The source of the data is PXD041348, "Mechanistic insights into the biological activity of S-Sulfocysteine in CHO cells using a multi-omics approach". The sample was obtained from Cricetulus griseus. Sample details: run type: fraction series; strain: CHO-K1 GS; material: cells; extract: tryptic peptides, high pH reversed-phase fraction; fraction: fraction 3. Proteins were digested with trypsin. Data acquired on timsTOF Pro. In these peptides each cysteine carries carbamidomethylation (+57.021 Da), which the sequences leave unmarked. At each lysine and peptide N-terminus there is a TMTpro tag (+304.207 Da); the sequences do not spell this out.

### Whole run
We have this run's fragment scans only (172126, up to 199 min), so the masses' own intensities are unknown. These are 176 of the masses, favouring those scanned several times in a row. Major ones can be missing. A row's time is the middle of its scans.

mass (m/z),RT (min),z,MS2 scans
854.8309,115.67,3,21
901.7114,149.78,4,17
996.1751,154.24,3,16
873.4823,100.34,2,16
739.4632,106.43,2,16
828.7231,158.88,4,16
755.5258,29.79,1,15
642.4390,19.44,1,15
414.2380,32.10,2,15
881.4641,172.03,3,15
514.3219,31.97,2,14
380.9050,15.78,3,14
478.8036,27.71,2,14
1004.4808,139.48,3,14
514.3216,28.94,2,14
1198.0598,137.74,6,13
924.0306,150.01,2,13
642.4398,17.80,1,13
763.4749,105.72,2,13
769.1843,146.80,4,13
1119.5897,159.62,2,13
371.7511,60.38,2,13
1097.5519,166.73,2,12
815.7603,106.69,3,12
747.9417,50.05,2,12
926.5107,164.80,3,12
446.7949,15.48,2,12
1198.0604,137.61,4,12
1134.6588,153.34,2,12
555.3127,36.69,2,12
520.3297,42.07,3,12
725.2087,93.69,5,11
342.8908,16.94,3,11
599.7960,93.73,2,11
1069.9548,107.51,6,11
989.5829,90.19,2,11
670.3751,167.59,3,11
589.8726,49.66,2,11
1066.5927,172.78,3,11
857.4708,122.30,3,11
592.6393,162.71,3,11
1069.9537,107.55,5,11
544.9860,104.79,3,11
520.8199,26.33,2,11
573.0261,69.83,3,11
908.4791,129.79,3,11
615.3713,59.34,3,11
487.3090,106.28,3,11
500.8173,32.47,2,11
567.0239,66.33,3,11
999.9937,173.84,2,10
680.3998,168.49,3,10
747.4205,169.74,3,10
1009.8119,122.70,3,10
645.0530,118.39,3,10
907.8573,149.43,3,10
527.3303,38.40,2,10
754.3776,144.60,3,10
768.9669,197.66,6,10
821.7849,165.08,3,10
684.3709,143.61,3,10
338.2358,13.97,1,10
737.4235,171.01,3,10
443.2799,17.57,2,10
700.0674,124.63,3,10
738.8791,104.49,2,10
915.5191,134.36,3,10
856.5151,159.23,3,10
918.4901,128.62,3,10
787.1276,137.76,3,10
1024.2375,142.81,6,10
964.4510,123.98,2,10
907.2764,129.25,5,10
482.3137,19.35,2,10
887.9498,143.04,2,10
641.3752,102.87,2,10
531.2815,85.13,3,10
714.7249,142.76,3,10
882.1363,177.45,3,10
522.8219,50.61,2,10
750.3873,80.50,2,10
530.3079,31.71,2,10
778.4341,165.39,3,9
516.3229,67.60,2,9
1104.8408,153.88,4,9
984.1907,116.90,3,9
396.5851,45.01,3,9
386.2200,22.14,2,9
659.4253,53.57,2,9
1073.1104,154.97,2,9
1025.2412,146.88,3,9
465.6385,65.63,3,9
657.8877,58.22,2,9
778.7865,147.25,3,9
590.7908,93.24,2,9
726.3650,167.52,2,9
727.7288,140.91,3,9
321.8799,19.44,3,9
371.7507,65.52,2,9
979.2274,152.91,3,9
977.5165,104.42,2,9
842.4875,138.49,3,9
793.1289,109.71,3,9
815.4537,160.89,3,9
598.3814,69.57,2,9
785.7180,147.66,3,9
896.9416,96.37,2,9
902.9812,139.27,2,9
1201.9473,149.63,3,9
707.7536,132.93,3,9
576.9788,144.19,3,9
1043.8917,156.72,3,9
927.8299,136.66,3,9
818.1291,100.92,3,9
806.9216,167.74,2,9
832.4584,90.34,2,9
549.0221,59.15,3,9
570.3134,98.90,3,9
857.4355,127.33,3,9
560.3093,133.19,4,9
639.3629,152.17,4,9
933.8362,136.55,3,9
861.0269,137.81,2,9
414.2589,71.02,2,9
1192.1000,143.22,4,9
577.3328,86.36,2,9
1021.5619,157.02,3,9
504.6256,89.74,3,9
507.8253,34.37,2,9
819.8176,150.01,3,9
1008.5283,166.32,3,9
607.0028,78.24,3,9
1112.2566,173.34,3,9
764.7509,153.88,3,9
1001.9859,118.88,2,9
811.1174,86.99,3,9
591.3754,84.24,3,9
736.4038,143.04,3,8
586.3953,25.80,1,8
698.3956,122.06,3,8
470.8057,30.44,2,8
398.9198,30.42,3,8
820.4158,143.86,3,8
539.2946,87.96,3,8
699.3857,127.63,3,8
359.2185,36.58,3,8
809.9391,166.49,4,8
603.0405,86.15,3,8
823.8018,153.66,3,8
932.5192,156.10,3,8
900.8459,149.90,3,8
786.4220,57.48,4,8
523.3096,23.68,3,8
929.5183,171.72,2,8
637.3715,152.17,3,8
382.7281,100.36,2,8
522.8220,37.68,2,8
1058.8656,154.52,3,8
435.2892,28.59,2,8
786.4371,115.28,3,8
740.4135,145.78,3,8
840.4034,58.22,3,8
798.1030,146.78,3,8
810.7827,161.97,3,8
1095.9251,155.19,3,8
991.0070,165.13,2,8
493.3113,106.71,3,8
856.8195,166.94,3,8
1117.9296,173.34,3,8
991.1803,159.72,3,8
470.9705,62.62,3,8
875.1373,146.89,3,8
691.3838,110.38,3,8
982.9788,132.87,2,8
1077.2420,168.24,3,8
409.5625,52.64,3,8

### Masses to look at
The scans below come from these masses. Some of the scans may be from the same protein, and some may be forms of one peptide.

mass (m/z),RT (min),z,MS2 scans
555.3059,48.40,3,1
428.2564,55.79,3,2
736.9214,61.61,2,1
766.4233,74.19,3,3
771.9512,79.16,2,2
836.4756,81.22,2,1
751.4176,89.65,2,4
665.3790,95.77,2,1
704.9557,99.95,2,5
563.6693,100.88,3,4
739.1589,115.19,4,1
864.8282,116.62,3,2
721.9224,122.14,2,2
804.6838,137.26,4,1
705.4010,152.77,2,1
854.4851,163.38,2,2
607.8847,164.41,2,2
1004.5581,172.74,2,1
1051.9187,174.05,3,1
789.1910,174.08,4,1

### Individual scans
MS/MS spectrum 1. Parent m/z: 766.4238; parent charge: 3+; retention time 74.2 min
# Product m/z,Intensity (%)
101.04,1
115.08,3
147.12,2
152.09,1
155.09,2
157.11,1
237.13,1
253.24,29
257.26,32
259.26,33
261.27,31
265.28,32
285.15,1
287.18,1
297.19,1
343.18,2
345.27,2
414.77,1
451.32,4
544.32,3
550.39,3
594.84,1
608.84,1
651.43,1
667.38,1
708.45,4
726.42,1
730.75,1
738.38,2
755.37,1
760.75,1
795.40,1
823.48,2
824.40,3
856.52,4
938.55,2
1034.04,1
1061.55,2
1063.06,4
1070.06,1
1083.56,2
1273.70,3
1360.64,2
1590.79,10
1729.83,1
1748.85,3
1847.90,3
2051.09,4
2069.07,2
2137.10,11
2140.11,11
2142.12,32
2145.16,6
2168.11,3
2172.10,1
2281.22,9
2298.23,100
Peptide candidates: not identified
Seems to contain ions of: RGPQLVCTGSDDGTVK, 3+, precursor 766.75. Ions: y_1 451.32, y_2 550.39, y_3 651.43, y_4 708.45, y_5 823.48, b_9 1273.70, b_12 1590.79, b_14 1748.85

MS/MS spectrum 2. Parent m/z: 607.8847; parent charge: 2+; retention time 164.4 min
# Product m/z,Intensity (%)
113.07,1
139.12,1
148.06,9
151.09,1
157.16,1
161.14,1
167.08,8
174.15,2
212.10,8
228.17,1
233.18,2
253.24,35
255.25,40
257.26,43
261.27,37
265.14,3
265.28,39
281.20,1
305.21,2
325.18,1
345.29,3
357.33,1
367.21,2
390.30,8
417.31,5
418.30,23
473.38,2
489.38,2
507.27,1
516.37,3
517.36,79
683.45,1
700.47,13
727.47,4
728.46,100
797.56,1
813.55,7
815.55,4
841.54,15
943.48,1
Peptide candidates: {"IVPNILLE": "95%"}
Protein: Citrate synthase (Cs, A0A9J7F5P3)
Fragment ions:
148.06  y_1
212.10  internal PN
305.21  intact tag
325.18  internal PNI
390.30  a_1
418.30  b_1
489.38  a_2
517.36  b_2
700.47  a_4
728.46  b_4
813.55  a_5
841.54  b_5

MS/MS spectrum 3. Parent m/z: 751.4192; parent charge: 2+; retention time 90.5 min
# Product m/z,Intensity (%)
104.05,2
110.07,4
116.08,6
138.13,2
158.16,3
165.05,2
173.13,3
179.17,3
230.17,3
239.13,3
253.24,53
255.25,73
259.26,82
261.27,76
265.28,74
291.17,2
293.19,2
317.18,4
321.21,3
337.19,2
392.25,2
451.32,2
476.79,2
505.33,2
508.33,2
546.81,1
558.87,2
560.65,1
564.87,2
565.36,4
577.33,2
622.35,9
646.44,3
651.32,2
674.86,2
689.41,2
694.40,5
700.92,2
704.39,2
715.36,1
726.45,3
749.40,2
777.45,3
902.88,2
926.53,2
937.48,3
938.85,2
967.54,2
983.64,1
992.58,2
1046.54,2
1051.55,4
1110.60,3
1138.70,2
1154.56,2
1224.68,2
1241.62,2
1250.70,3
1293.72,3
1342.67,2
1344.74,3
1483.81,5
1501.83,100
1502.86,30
Peptide candidates: {"SVMWENK": "90%"}
Protein: Cleavage and polyadenylation specificity factor subunit 1 (Cpsf1, A0A9J7FLW4)
Fragment ions:
104.05  imm M
392.25  b_1
451.32  y_1
565.36  y_2
622.35  b_3
694.40  y_3
937.48  b_5
1110.60  y_6
1501.83  prec

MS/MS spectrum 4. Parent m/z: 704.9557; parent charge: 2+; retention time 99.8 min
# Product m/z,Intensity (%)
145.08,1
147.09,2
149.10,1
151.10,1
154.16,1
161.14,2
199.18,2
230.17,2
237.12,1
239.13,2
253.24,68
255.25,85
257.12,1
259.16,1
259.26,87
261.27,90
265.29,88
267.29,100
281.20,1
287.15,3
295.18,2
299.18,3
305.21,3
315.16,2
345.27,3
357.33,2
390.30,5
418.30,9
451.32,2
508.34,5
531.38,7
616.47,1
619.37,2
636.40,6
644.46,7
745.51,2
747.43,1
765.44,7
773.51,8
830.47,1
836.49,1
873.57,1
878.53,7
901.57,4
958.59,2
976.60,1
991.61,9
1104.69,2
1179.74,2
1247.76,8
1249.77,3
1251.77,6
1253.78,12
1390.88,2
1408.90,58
Peptide candidates: {"ILLEQGK": "75%", "LLLEQGK": "10%"}
Protein: Citrate synthase (Cs, A0A9J7F5P3)
Fragment ions (top candidate):
305.21  intact tag
390.30  a_1
418.30  b_1
451.32  y_1
508.34  y_2
531.38  b_2
616.47  a_3
619.37  y_3-NH3
636.40  y_3
644.46  b_3
747.43  y_4-H2O
765.44  y_4
773.51  b_4
873.57  a_5
878.53  y_5
901.57  b_5
958.59  b_6
991.61  y_6
1408.90  prec

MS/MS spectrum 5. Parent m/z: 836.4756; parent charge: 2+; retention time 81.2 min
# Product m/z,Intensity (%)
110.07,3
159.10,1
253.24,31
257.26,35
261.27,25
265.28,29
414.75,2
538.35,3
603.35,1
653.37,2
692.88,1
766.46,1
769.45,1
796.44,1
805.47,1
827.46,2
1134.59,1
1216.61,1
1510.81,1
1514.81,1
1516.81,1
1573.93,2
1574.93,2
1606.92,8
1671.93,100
Peptide candidates: {"EGSSIGAIDSK": "90%"}
Protein: Citrate synthase (Cs, A0A9J7F5P3)
Fragment ions:
538.35  y_2
653.37  y_3
766.46  y_4
827.46  prec-H2O(2+)
1134.59  b_9
1671.93  prec

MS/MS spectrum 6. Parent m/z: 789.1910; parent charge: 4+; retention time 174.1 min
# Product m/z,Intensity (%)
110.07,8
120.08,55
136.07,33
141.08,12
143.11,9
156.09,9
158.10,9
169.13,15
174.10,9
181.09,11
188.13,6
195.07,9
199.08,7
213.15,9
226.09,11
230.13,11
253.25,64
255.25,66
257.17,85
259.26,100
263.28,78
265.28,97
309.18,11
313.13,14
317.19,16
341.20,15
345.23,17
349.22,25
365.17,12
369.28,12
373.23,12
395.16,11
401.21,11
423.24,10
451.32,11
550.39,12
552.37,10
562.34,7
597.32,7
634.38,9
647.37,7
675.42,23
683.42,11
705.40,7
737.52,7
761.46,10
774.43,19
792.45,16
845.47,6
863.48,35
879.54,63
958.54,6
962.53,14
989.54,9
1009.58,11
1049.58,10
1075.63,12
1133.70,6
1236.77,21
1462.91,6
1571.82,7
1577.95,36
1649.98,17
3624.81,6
Peptide candidates: {"SELASAVLEAVENNTLSIEPVGLQPIR": "90%"}
Protein: RAB3A-interacting protein (Rab3ip, G3HZ44)
Fragment ions:
634.38  b_3
683.42  y_6
705.40  b_4
774.43  b_5-H2O
792.45  b_5
845.47  b_6-H2O
863.48  b_6
879.54  y_8
962.53  b_7
1075.63  b_8

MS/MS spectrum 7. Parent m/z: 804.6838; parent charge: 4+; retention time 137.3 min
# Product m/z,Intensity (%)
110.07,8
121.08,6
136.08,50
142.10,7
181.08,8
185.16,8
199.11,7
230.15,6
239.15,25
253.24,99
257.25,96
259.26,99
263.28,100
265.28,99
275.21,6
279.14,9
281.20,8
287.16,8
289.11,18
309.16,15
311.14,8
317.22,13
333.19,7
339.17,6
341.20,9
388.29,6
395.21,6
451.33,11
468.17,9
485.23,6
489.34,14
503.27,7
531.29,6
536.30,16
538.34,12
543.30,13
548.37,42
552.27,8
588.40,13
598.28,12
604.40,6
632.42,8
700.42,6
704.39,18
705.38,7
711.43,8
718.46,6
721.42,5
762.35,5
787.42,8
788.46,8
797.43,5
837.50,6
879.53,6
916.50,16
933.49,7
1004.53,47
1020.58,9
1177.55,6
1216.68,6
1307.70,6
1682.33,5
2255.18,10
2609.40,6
Peptide candidates: {"SSGPATQAVLVDVSGAYPTDGNLYPK": "90%"}
Protein: Syndecan binding protein (Sdcbp, G3HD57)
Fragment ions:
136.08  imm Y
536.30  b_3
548.37  y_2
704.39  b_5
711.43  y_3
787.42  b_6-H2O
933.49  b_7
1004.53  b_8
1216.68  b_10

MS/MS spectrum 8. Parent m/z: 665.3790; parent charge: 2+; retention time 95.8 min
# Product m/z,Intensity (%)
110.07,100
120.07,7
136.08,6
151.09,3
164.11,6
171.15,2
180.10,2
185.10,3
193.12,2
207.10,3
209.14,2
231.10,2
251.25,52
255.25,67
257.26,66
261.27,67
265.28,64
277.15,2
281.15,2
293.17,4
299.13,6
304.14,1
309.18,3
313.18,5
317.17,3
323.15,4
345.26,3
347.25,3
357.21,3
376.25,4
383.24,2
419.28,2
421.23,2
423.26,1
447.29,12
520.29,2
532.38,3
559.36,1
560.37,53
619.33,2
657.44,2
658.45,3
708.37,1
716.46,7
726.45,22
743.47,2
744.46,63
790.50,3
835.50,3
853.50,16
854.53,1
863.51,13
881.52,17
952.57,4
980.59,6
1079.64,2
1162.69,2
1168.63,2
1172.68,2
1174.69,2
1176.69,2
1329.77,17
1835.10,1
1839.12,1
Peptide candidates: {"AALPSHVVTM": "99%"}
Protein: Citrate synthase (Cs, A0A9J7F5P3)
Fragment ions:
110.07  imm H
376.25  b_1
447.29  b_2
520.29  internal PSHVV
532.38  a_3
560.37  b_3
716.46  a_5
726.45  b_5-H2O
744.46  b_5
863.51  b_6-H2O
881.52  b_6
980.59  b_7
1079.64  b_8
1162.69  b_9-H2O

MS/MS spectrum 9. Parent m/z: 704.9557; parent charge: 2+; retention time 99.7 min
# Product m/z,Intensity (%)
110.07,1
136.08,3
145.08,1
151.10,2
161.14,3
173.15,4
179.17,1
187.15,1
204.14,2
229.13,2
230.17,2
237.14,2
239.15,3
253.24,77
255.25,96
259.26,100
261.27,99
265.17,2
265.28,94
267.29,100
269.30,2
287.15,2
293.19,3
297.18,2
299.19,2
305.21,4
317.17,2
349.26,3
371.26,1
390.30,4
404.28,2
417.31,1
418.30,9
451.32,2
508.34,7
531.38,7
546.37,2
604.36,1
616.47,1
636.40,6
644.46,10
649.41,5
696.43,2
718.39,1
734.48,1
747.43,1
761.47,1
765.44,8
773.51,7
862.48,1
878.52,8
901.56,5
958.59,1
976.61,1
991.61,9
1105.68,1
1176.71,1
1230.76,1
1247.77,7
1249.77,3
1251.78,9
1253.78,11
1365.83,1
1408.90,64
Peptide candidates: {"ILLEQGK": "75%", "LLLEQGK": "10%"}
Protein: Citrate synthase (Cs, A0A9J7F5P3)
Fragment ions (top candidate):
305.21  intact tag
390.30  a_1
418.30  b_1
451.32  y_1
508.34  y_2
531.38  b_2
616.47  a_3
636.40  y_3
644.46  b_3
696.43  prec-NH3(2+)
747.43  y_4-H2O
765.44  y_4
773.51  b_4
878.52  y_5
901.56  b_5
958.59  b_6
991.61  y_6
1408.90  prec

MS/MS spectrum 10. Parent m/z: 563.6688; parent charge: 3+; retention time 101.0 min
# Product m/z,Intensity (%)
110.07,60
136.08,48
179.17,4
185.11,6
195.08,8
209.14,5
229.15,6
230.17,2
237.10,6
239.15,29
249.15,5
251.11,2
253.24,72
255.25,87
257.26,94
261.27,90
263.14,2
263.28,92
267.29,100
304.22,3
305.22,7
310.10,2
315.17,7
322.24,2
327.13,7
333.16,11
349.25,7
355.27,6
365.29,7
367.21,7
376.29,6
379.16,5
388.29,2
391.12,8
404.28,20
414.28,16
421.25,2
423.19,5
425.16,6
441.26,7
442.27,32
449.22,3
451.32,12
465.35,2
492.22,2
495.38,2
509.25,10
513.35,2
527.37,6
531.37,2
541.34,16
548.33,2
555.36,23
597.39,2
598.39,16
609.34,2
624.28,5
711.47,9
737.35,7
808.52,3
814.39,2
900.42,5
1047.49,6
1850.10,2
Peptide candidates: {"HLPNDPLFK": "99%"}
Protein: Citrate synthase (Cs, A0A9J7F5P3)
Fragment ions:
110.07  imm H
414.28  a_1
442.27  b_1
451.32  y_1
527.37  a_2
555.36  b_2
598.39  y_2
711.47  y_3
808.52  y_4

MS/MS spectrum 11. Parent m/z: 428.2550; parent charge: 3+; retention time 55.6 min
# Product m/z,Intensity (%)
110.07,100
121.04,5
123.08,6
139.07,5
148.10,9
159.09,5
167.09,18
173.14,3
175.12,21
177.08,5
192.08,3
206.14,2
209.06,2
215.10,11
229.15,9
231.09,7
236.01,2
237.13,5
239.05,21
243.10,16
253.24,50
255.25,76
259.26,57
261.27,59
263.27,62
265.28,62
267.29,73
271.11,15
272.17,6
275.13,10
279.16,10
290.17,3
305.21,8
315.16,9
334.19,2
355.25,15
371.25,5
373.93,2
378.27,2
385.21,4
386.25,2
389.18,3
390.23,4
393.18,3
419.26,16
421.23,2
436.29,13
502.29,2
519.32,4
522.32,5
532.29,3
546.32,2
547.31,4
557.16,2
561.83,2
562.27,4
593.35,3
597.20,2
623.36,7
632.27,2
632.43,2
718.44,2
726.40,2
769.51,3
Peptide candidates: {"NQLTHLPR": "95%"}
Protein: E3 ubiquitin-protein ligase LRSAM1 (Lrsam1, A0A9J7G864)
Fragment ions:
110.07  imm H
175.12  y_1
272.17  y_2
305.21  intact tag
419.26  b_1
519.32  a_2
522.32  y_4
546.32  b_7-NH3(2+)
547.31  b_2
623.36  y_5
718.44  y_6-H2O

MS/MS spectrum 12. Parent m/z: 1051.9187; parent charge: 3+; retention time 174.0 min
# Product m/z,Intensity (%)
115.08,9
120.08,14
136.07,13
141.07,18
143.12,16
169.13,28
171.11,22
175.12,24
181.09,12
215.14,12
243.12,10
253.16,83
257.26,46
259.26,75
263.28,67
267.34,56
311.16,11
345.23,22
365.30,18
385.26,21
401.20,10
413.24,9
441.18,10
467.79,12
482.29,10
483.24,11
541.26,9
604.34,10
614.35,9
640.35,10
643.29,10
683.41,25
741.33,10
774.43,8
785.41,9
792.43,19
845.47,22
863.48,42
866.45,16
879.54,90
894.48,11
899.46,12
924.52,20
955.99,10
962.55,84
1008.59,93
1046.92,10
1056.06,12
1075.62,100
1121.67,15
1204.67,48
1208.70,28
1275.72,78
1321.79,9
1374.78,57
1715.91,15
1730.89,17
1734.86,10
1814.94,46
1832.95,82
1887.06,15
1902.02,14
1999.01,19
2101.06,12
The same neutral mass as scan 6, in a different charge state and at about the same time. The peaks in common include scan 6's b_5, b_6, b_7, b_8, y_6 and y_8.
Peptide candidates: {"SELASAVLEAVENNTLSIEPVGLQPIR": "99%"}
Protein: RAB3A-interacting protein (Rab3ip, G3HZ44)
Fragment ions:
175.12  y_1
215.14  internal TL
385.26  y_3
401.20  internal ELAS
683.41  y_6
774.43  b_5-H2O
792.43  b_5
845.47  b_6-H2O
863.48  b_6
879.54  y_8
962.55  b_7
1008.59  y_9
1075.62  b_8
1121.67  y_10
1204.67  b_9
1208.70  y_11
1275.72  b_10
1321.79  y_12
1374.78  b_11
1814.94  b_15-H2O
1832.95  b_15

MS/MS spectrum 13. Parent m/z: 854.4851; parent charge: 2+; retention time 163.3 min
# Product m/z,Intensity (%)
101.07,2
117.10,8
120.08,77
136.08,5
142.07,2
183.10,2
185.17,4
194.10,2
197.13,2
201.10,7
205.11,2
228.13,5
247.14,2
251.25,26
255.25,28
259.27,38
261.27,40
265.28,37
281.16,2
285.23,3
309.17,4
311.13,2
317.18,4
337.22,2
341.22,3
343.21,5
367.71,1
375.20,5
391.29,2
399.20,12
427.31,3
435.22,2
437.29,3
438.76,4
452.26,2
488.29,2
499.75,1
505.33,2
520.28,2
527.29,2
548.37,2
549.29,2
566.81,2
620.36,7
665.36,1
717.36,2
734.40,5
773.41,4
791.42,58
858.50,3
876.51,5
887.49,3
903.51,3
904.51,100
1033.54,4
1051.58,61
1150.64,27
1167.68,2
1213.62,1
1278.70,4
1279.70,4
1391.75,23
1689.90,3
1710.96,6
Peptide candidates: {"SIDNGIFVQLVQA": "99%"}
Protein: Syndecan binding protein (Sdcbp, G3HD57)
Fragment ions:
120.08  imm F
228.13  internal VQ
247.14  internal FV
317.18  y_3
341.22  internal VQL
375.20  internal FVQ
488.29  internal IFVQ
505.33  b_2
620.36  b_3
734.40  b_4
773.41  b_5-H2O
791.42  b_5
876.51  a_6
887.49  b_6-NH3
904.51  b_6
1051.58  b_7
1150.64  b_8
1278.70  b_9
1279.70  b_9+i

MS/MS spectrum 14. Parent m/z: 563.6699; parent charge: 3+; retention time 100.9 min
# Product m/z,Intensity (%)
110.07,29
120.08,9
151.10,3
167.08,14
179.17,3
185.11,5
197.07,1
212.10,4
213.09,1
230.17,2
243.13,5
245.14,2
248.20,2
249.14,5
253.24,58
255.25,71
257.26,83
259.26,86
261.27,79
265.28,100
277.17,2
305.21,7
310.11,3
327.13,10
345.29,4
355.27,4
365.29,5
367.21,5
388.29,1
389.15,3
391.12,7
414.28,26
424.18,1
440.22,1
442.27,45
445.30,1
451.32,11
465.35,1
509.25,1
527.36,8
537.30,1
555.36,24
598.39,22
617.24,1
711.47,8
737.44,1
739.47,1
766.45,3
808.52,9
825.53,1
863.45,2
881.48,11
Same precursor as scan 10 and at about the same time. The peaks in common include that scan's b_1, b_2, y_1, y_2, y_3 and y_4.
Peptide candidates: {"HLPNDPLFK": "99%"}
Protein: Citrate synthase (Cs, A0A9J7F5P3)
Fragment ions:
110.07  imm H
120.08  imm F
305.21  intact tag
327.13  internal PND
414.28  a_1
424.18  internal PNDP
442.27  b_1
451.32  y_1
527.36  a_2
537.30  b_7-H2O(2+)
555.36  b_2
598.39  y_2
711.47  y_3
766.45  b_4
808.52  y_4
881.48  b_5

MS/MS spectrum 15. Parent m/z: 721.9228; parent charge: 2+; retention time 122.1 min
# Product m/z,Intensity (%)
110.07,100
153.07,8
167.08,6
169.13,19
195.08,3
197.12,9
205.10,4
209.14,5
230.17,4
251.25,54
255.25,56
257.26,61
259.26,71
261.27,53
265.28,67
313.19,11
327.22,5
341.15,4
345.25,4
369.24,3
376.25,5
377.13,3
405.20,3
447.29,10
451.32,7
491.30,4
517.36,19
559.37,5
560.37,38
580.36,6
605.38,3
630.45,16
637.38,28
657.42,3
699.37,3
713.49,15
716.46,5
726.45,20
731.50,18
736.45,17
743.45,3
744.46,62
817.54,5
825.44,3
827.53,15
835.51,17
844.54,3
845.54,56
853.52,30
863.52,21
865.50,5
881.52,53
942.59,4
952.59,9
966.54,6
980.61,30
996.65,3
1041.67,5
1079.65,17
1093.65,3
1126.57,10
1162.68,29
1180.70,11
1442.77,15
Against scan 8, the neutral mass is about 113.09 Da heavier. Recurring here: that scan's b_1, b_2, b_3, b_5, b_6 and b_8.
Peptide candidates: {"AALPSHVVTML": "99%"}
Protein: Citrate synthase (Cs, A0A9J7F5P3)
Fragment ions:
110.07  imm H
376.25  b_1
447.29  b_2
560.37  b_3
657.42  b_4
716.46  a_5
726.45  b_5-H2O
744.46  b_5
853.52  a_6
881.52  b_6
1079.65  b_8
1162.68  b_9-H2O
1180.70  b_9

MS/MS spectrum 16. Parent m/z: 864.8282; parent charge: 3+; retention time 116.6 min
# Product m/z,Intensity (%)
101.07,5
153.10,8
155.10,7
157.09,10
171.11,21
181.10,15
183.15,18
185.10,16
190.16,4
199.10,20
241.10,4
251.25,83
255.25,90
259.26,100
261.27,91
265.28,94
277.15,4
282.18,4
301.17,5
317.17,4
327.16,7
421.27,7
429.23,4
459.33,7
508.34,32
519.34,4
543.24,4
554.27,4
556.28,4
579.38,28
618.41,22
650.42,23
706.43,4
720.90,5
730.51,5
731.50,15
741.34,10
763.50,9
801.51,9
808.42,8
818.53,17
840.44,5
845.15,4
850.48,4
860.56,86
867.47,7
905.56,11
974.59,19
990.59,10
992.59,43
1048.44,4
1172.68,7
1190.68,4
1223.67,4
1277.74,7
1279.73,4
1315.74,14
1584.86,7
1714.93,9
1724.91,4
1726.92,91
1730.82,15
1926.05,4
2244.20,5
Peptide candidates: {"TLVLSSSPTSPTQEPLAAGK": "99%"}
Protein: RAB3A-interacting protein (Rab3ip, G3HZ44)
Fragment ions:
282.18  internal PLA
508.34  y_2
519.34  b_2
579.38  y_3
618.41  b_3
650.42  y_4
731.50  b_4
763.50  y_5
818.53  b_5
860.56  y_6
905.56  b_6
974.59  b_7-H2O
992.59  b_7
1172.68  b_9-H2O
1190.68  b_9
1277.74  b_10
1315.74  y_10
1714.93  b_14-H2O
1926.05  b_16-NH3

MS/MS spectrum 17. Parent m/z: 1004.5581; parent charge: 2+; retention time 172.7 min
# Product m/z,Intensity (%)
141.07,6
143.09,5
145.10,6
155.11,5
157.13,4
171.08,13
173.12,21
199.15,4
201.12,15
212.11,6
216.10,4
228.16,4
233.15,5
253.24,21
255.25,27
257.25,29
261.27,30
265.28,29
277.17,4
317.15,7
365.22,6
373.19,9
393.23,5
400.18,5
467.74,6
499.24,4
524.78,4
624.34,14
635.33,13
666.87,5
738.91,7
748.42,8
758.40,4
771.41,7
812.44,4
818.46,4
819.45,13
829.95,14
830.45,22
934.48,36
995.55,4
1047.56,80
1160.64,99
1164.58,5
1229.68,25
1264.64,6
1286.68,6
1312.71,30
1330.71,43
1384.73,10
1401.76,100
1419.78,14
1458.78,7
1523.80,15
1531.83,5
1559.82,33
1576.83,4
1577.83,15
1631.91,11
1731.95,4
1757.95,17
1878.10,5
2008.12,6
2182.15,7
Peptide candidates: {"DSQIADILSTAGTVVTI": "99%"}
Protein: Syndecan binding protein (Sdcbp, G3HD57)
Fragment ions:
199.15  internal VV
201.12  internal LS
233.15  y_2
317.15  internal STAG
635.33  b_3
748.42  b_4
819.45  b_5
830.45  y_9-H2O
934.48  b_6
995.55  prec-H2O(2+)
1047.56  b_7
1160.64  b_8
1229.68  b_9-H2O
1330.71  b_10-H2O
1401.76  b_11-H2O
1419.78  b_11
1458.78  b_12-H2O
1559.82  b_13-H2O
1577.83  b_13
1757.95  b_15-H2O
2008.12  prec

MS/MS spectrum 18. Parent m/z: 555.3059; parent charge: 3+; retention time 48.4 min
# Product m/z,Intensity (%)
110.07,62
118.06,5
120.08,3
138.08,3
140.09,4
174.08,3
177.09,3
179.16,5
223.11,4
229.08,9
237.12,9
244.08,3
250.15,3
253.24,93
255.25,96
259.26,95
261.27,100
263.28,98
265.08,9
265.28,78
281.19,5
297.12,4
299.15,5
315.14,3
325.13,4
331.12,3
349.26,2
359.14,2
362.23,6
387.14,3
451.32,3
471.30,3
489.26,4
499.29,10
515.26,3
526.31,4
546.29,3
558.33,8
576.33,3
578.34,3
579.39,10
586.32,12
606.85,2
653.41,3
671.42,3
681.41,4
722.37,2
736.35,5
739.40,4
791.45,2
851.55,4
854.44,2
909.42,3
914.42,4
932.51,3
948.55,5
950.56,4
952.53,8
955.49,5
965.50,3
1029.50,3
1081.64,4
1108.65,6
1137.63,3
Peptide candidates: {"GHSIPECQK": "90%"}
Protein: Citrate synthase (Cs, A0A9J7F5P3)
Fragment ions:
110.07  imm H
250.15  b_2(2+)
362.23  b_1
451.32  y_1
471.30  a_2
499.29  b_2
558.33  a_3
579.39  y_2
586.32  b_3
722.37  y_3-NH3
739.40  y_3
965.50  y_5

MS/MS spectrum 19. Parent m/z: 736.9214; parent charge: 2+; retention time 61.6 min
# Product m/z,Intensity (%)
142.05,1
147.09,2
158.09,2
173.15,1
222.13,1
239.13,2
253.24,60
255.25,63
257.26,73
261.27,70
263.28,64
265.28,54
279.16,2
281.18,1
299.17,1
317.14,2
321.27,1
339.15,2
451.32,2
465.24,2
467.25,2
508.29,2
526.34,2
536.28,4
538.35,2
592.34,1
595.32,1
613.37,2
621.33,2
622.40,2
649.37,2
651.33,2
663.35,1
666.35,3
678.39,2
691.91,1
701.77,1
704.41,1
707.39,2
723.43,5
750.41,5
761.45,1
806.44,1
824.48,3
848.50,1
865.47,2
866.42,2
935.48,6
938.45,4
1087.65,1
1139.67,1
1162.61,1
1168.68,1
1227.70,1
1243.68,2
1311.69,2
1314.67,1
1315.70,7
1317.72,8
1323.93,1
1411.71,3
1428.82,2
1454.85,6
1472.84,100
Peptide candidates: {"CALTGQSK": "90%"}
Protein: RAB3A-interacting protein (Rab3ip, G3HZ44)
Fragment ions:
451.32  y_1
465.24  b_1
508.29  a_2
536.28  b_2
538.35  y_2
649.37  b_3
723.43  y_4
750.41  b_4
824.48  y_5
935.48  b_6
1472.84  prec

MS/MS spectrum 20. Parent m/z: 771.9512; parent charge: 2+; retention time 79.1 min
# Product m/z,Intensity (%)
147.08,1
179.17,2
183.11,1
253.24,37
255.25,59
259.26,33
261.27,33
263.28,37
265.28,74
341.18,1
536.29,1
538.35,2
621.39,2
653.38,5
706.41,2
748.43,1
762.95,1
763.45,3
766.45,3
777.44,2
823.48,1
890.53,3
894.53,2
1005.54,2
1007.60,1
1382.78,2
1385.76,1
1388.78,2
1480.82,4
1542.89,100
Relative to scan 5, the neutral mass is about 129.05 Da lighter. The peaks in common include scan 5's y_2, y_3 and y_4. Shifted by that mass: scan 5's b_9 to 1005.54 (b_8 here).
Peptide candidates: {"GSSIGAIDSK": "90%"}
Protein: Citrate synthase (Cs, A0A9J7F5P3)
Fragment ions:
536.29  b_3
538.35  y_2
653.38  y_3
706.41  b_5
762.95  prec-H2O(2+)
763.45  prec-NH3(2+)
766.45  y_4
777.44  b_6
890.53  b_7
894.53  y_6
1005.54  b_8
1007.60  y_7
1542.89  prec

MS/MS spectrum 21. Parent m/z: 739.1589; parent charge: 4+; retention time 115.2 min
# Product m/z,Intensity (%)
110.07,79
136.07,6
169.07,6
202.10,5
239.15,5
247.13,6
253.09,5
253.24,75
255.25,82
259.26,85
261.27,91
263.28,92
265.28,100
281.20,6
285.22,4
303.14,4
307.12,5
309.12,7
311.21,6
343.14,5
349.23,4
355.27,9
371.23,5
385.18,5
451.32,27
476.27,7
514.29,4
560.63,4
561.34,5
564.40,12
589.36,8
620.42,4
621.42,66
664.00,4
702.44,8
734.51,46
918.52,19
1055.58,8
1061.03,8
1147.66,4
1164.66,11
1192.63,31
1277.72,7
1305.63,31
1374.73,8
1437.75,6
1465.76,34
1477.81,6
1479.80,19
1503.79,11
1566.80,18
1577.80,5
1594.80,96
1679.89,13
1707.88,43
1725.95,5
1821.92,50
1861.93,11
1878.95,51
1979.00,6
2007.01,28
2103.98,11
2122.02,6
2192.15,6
Peptide candidates: {"NGLLTDHHICEINGQNVIGLK": "99%"}
Protein: Syndecan binding protein (Sdcbp, G3HD57)
Fragment ions:
110.07  imm H
253.09  internal DH
311.21  y_3(2+)
451.32  y_1
476.27  b_2
564.40  y_2
589.36  b_3
621.42  y_3
702.44  b_4
734.51  y_4
918.52  b_6
1055.58  b_7
1061.03  b_16(2+)
1192.63  b_8
1437.75  a_10
1465.76  b_10
1566.80  a_11
1594.80  b_11
1679.89  a_12
1707.88  b_12
1821.92  b_13
1861.93  b_14-NH3
1878.95  b_14
1979.00  a_15
2007.01  b_15
2103.98  b_16-NH3

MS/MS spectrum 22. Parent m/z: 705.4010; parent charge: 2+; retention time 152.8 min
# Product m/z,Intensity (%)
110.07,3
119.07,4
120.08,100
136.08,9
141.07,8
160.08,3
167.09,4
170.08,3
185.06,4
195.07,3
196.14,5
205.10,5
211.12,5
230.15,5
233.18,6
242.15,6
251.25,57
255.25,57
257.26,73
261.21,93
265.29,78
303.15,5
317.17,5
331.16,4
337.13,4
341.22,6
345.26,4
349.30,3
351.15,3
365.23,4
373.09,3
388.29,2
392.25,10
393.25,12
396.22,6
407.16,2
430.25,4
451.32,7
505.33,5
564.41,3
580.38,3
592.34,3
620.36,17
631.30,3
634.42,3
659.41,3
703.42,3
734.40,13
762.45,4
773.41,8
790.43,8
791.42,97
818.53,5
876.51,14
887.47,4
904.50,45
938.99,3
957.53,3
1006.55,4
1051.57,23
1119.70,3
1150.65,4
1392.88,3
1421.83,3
Against scan 13, the neutral mass is about 298.17 Da lighter. Shared peaks include that scan's b_2, b_3, b_4, b_5, b_6, b_7 and b_8.
Peptide candidates: {"SIDNGIFVQL": "99%"}
Protein: Syndecan binding protein (Sdcbp, G3HD57)
Fragment ions:
120.08  imm F
242.15  y_2-H2O
341.22  y_3-H2O
392.25  b_1
505.33  b_2
620.36  b_3
734.40  b_4
773.41  b_5-H2O
791.42  b_5
876.51  a_6
887.47  b_6-NH3
904.50  b_6
1051.57  b_7
1150.65  b_8

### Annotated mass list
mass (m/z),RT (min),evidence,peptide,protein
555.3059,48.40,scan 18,GHSIPECQK,Citrate synthase (A0A9J7F5P3)
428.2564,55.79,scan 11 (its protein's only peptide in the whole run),NQLTHLPR,Lrsam1 (rests on one peptide)
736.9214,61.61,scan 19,CALTGQSK,Rab3ip
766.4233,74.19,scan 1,no label,-
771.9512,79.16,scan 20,GSSIGAIDSK,Citrate synthase (A0A9J7F5P3)
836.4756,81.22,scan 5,EGSSIGAIDSK,Citrate synthase (A0A9J7F5P3)
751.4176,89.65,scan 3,SVMWENK,Cpsf1
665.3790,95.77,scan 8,AALPSHVVTM,Citrate synthase (A0A9J7F5P3)
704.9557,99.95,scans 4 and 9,ILLEQGK (I or L uncertain),Citrate synthase (A0A9J7F5P3)
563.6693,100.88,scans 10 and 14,HLPNDPLFK,Citrate synthase (A0A9J7F5P3)
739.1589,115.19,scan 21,NGLLTDHHICEINGQNVIGLK,Sdcbp
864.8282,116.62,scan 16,TLVLSSSPTSPTQEPLAAGK,Rab3ip
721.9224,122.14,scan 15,AALPSHVVTML,Citrate synthase (A0A9J7F5P3)
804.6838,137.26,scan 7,SSGPATQAVLVDVSGAYPTDGNLYPK,Sdcbp
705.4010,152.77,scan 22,SIDNGIFVQL,Sdcbp
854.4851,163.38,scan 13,SIDNGIFVQLVQA,Sdcbp
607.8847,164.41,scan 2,IVPNILLE,Citrate synthase (A0A9J7F5P3)
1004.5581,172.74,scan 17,DSQIADILSTAGTVVTI,Sdcbp
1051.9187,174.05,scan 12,SELASAVLEAVENNTLSIEPVGLQPIR,Rab3ip
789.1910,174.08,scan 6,SELASAVLEAVENNTLSIEPVGLQPIR,Rab3ip

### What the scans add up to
- Scans 2, 4, 5, 8, 9, 10, 14, 15, 18 and 20: 8 peptides of Citrate synthase (Cs, A0A9J7F5P3). These scans cover residues 95-103, 145-155, 223-233, 367-375 and 383-393 of its 466 residues.
- Scans 6, 12, 16 and 19: 3 peptides of RAB3A-interacting protein (Rab3ip, G3HZ44). These scans cover residues 241-260, 338-364 and 379-386 of its 460 residues.
- Scans 7, 13, 17, 21 and 22: 5 peptides of Syndecan binding protein (Sdcbp, G3HD57). These scans cover residues 23-48, 131-143 and 230-267 of its 298 residues.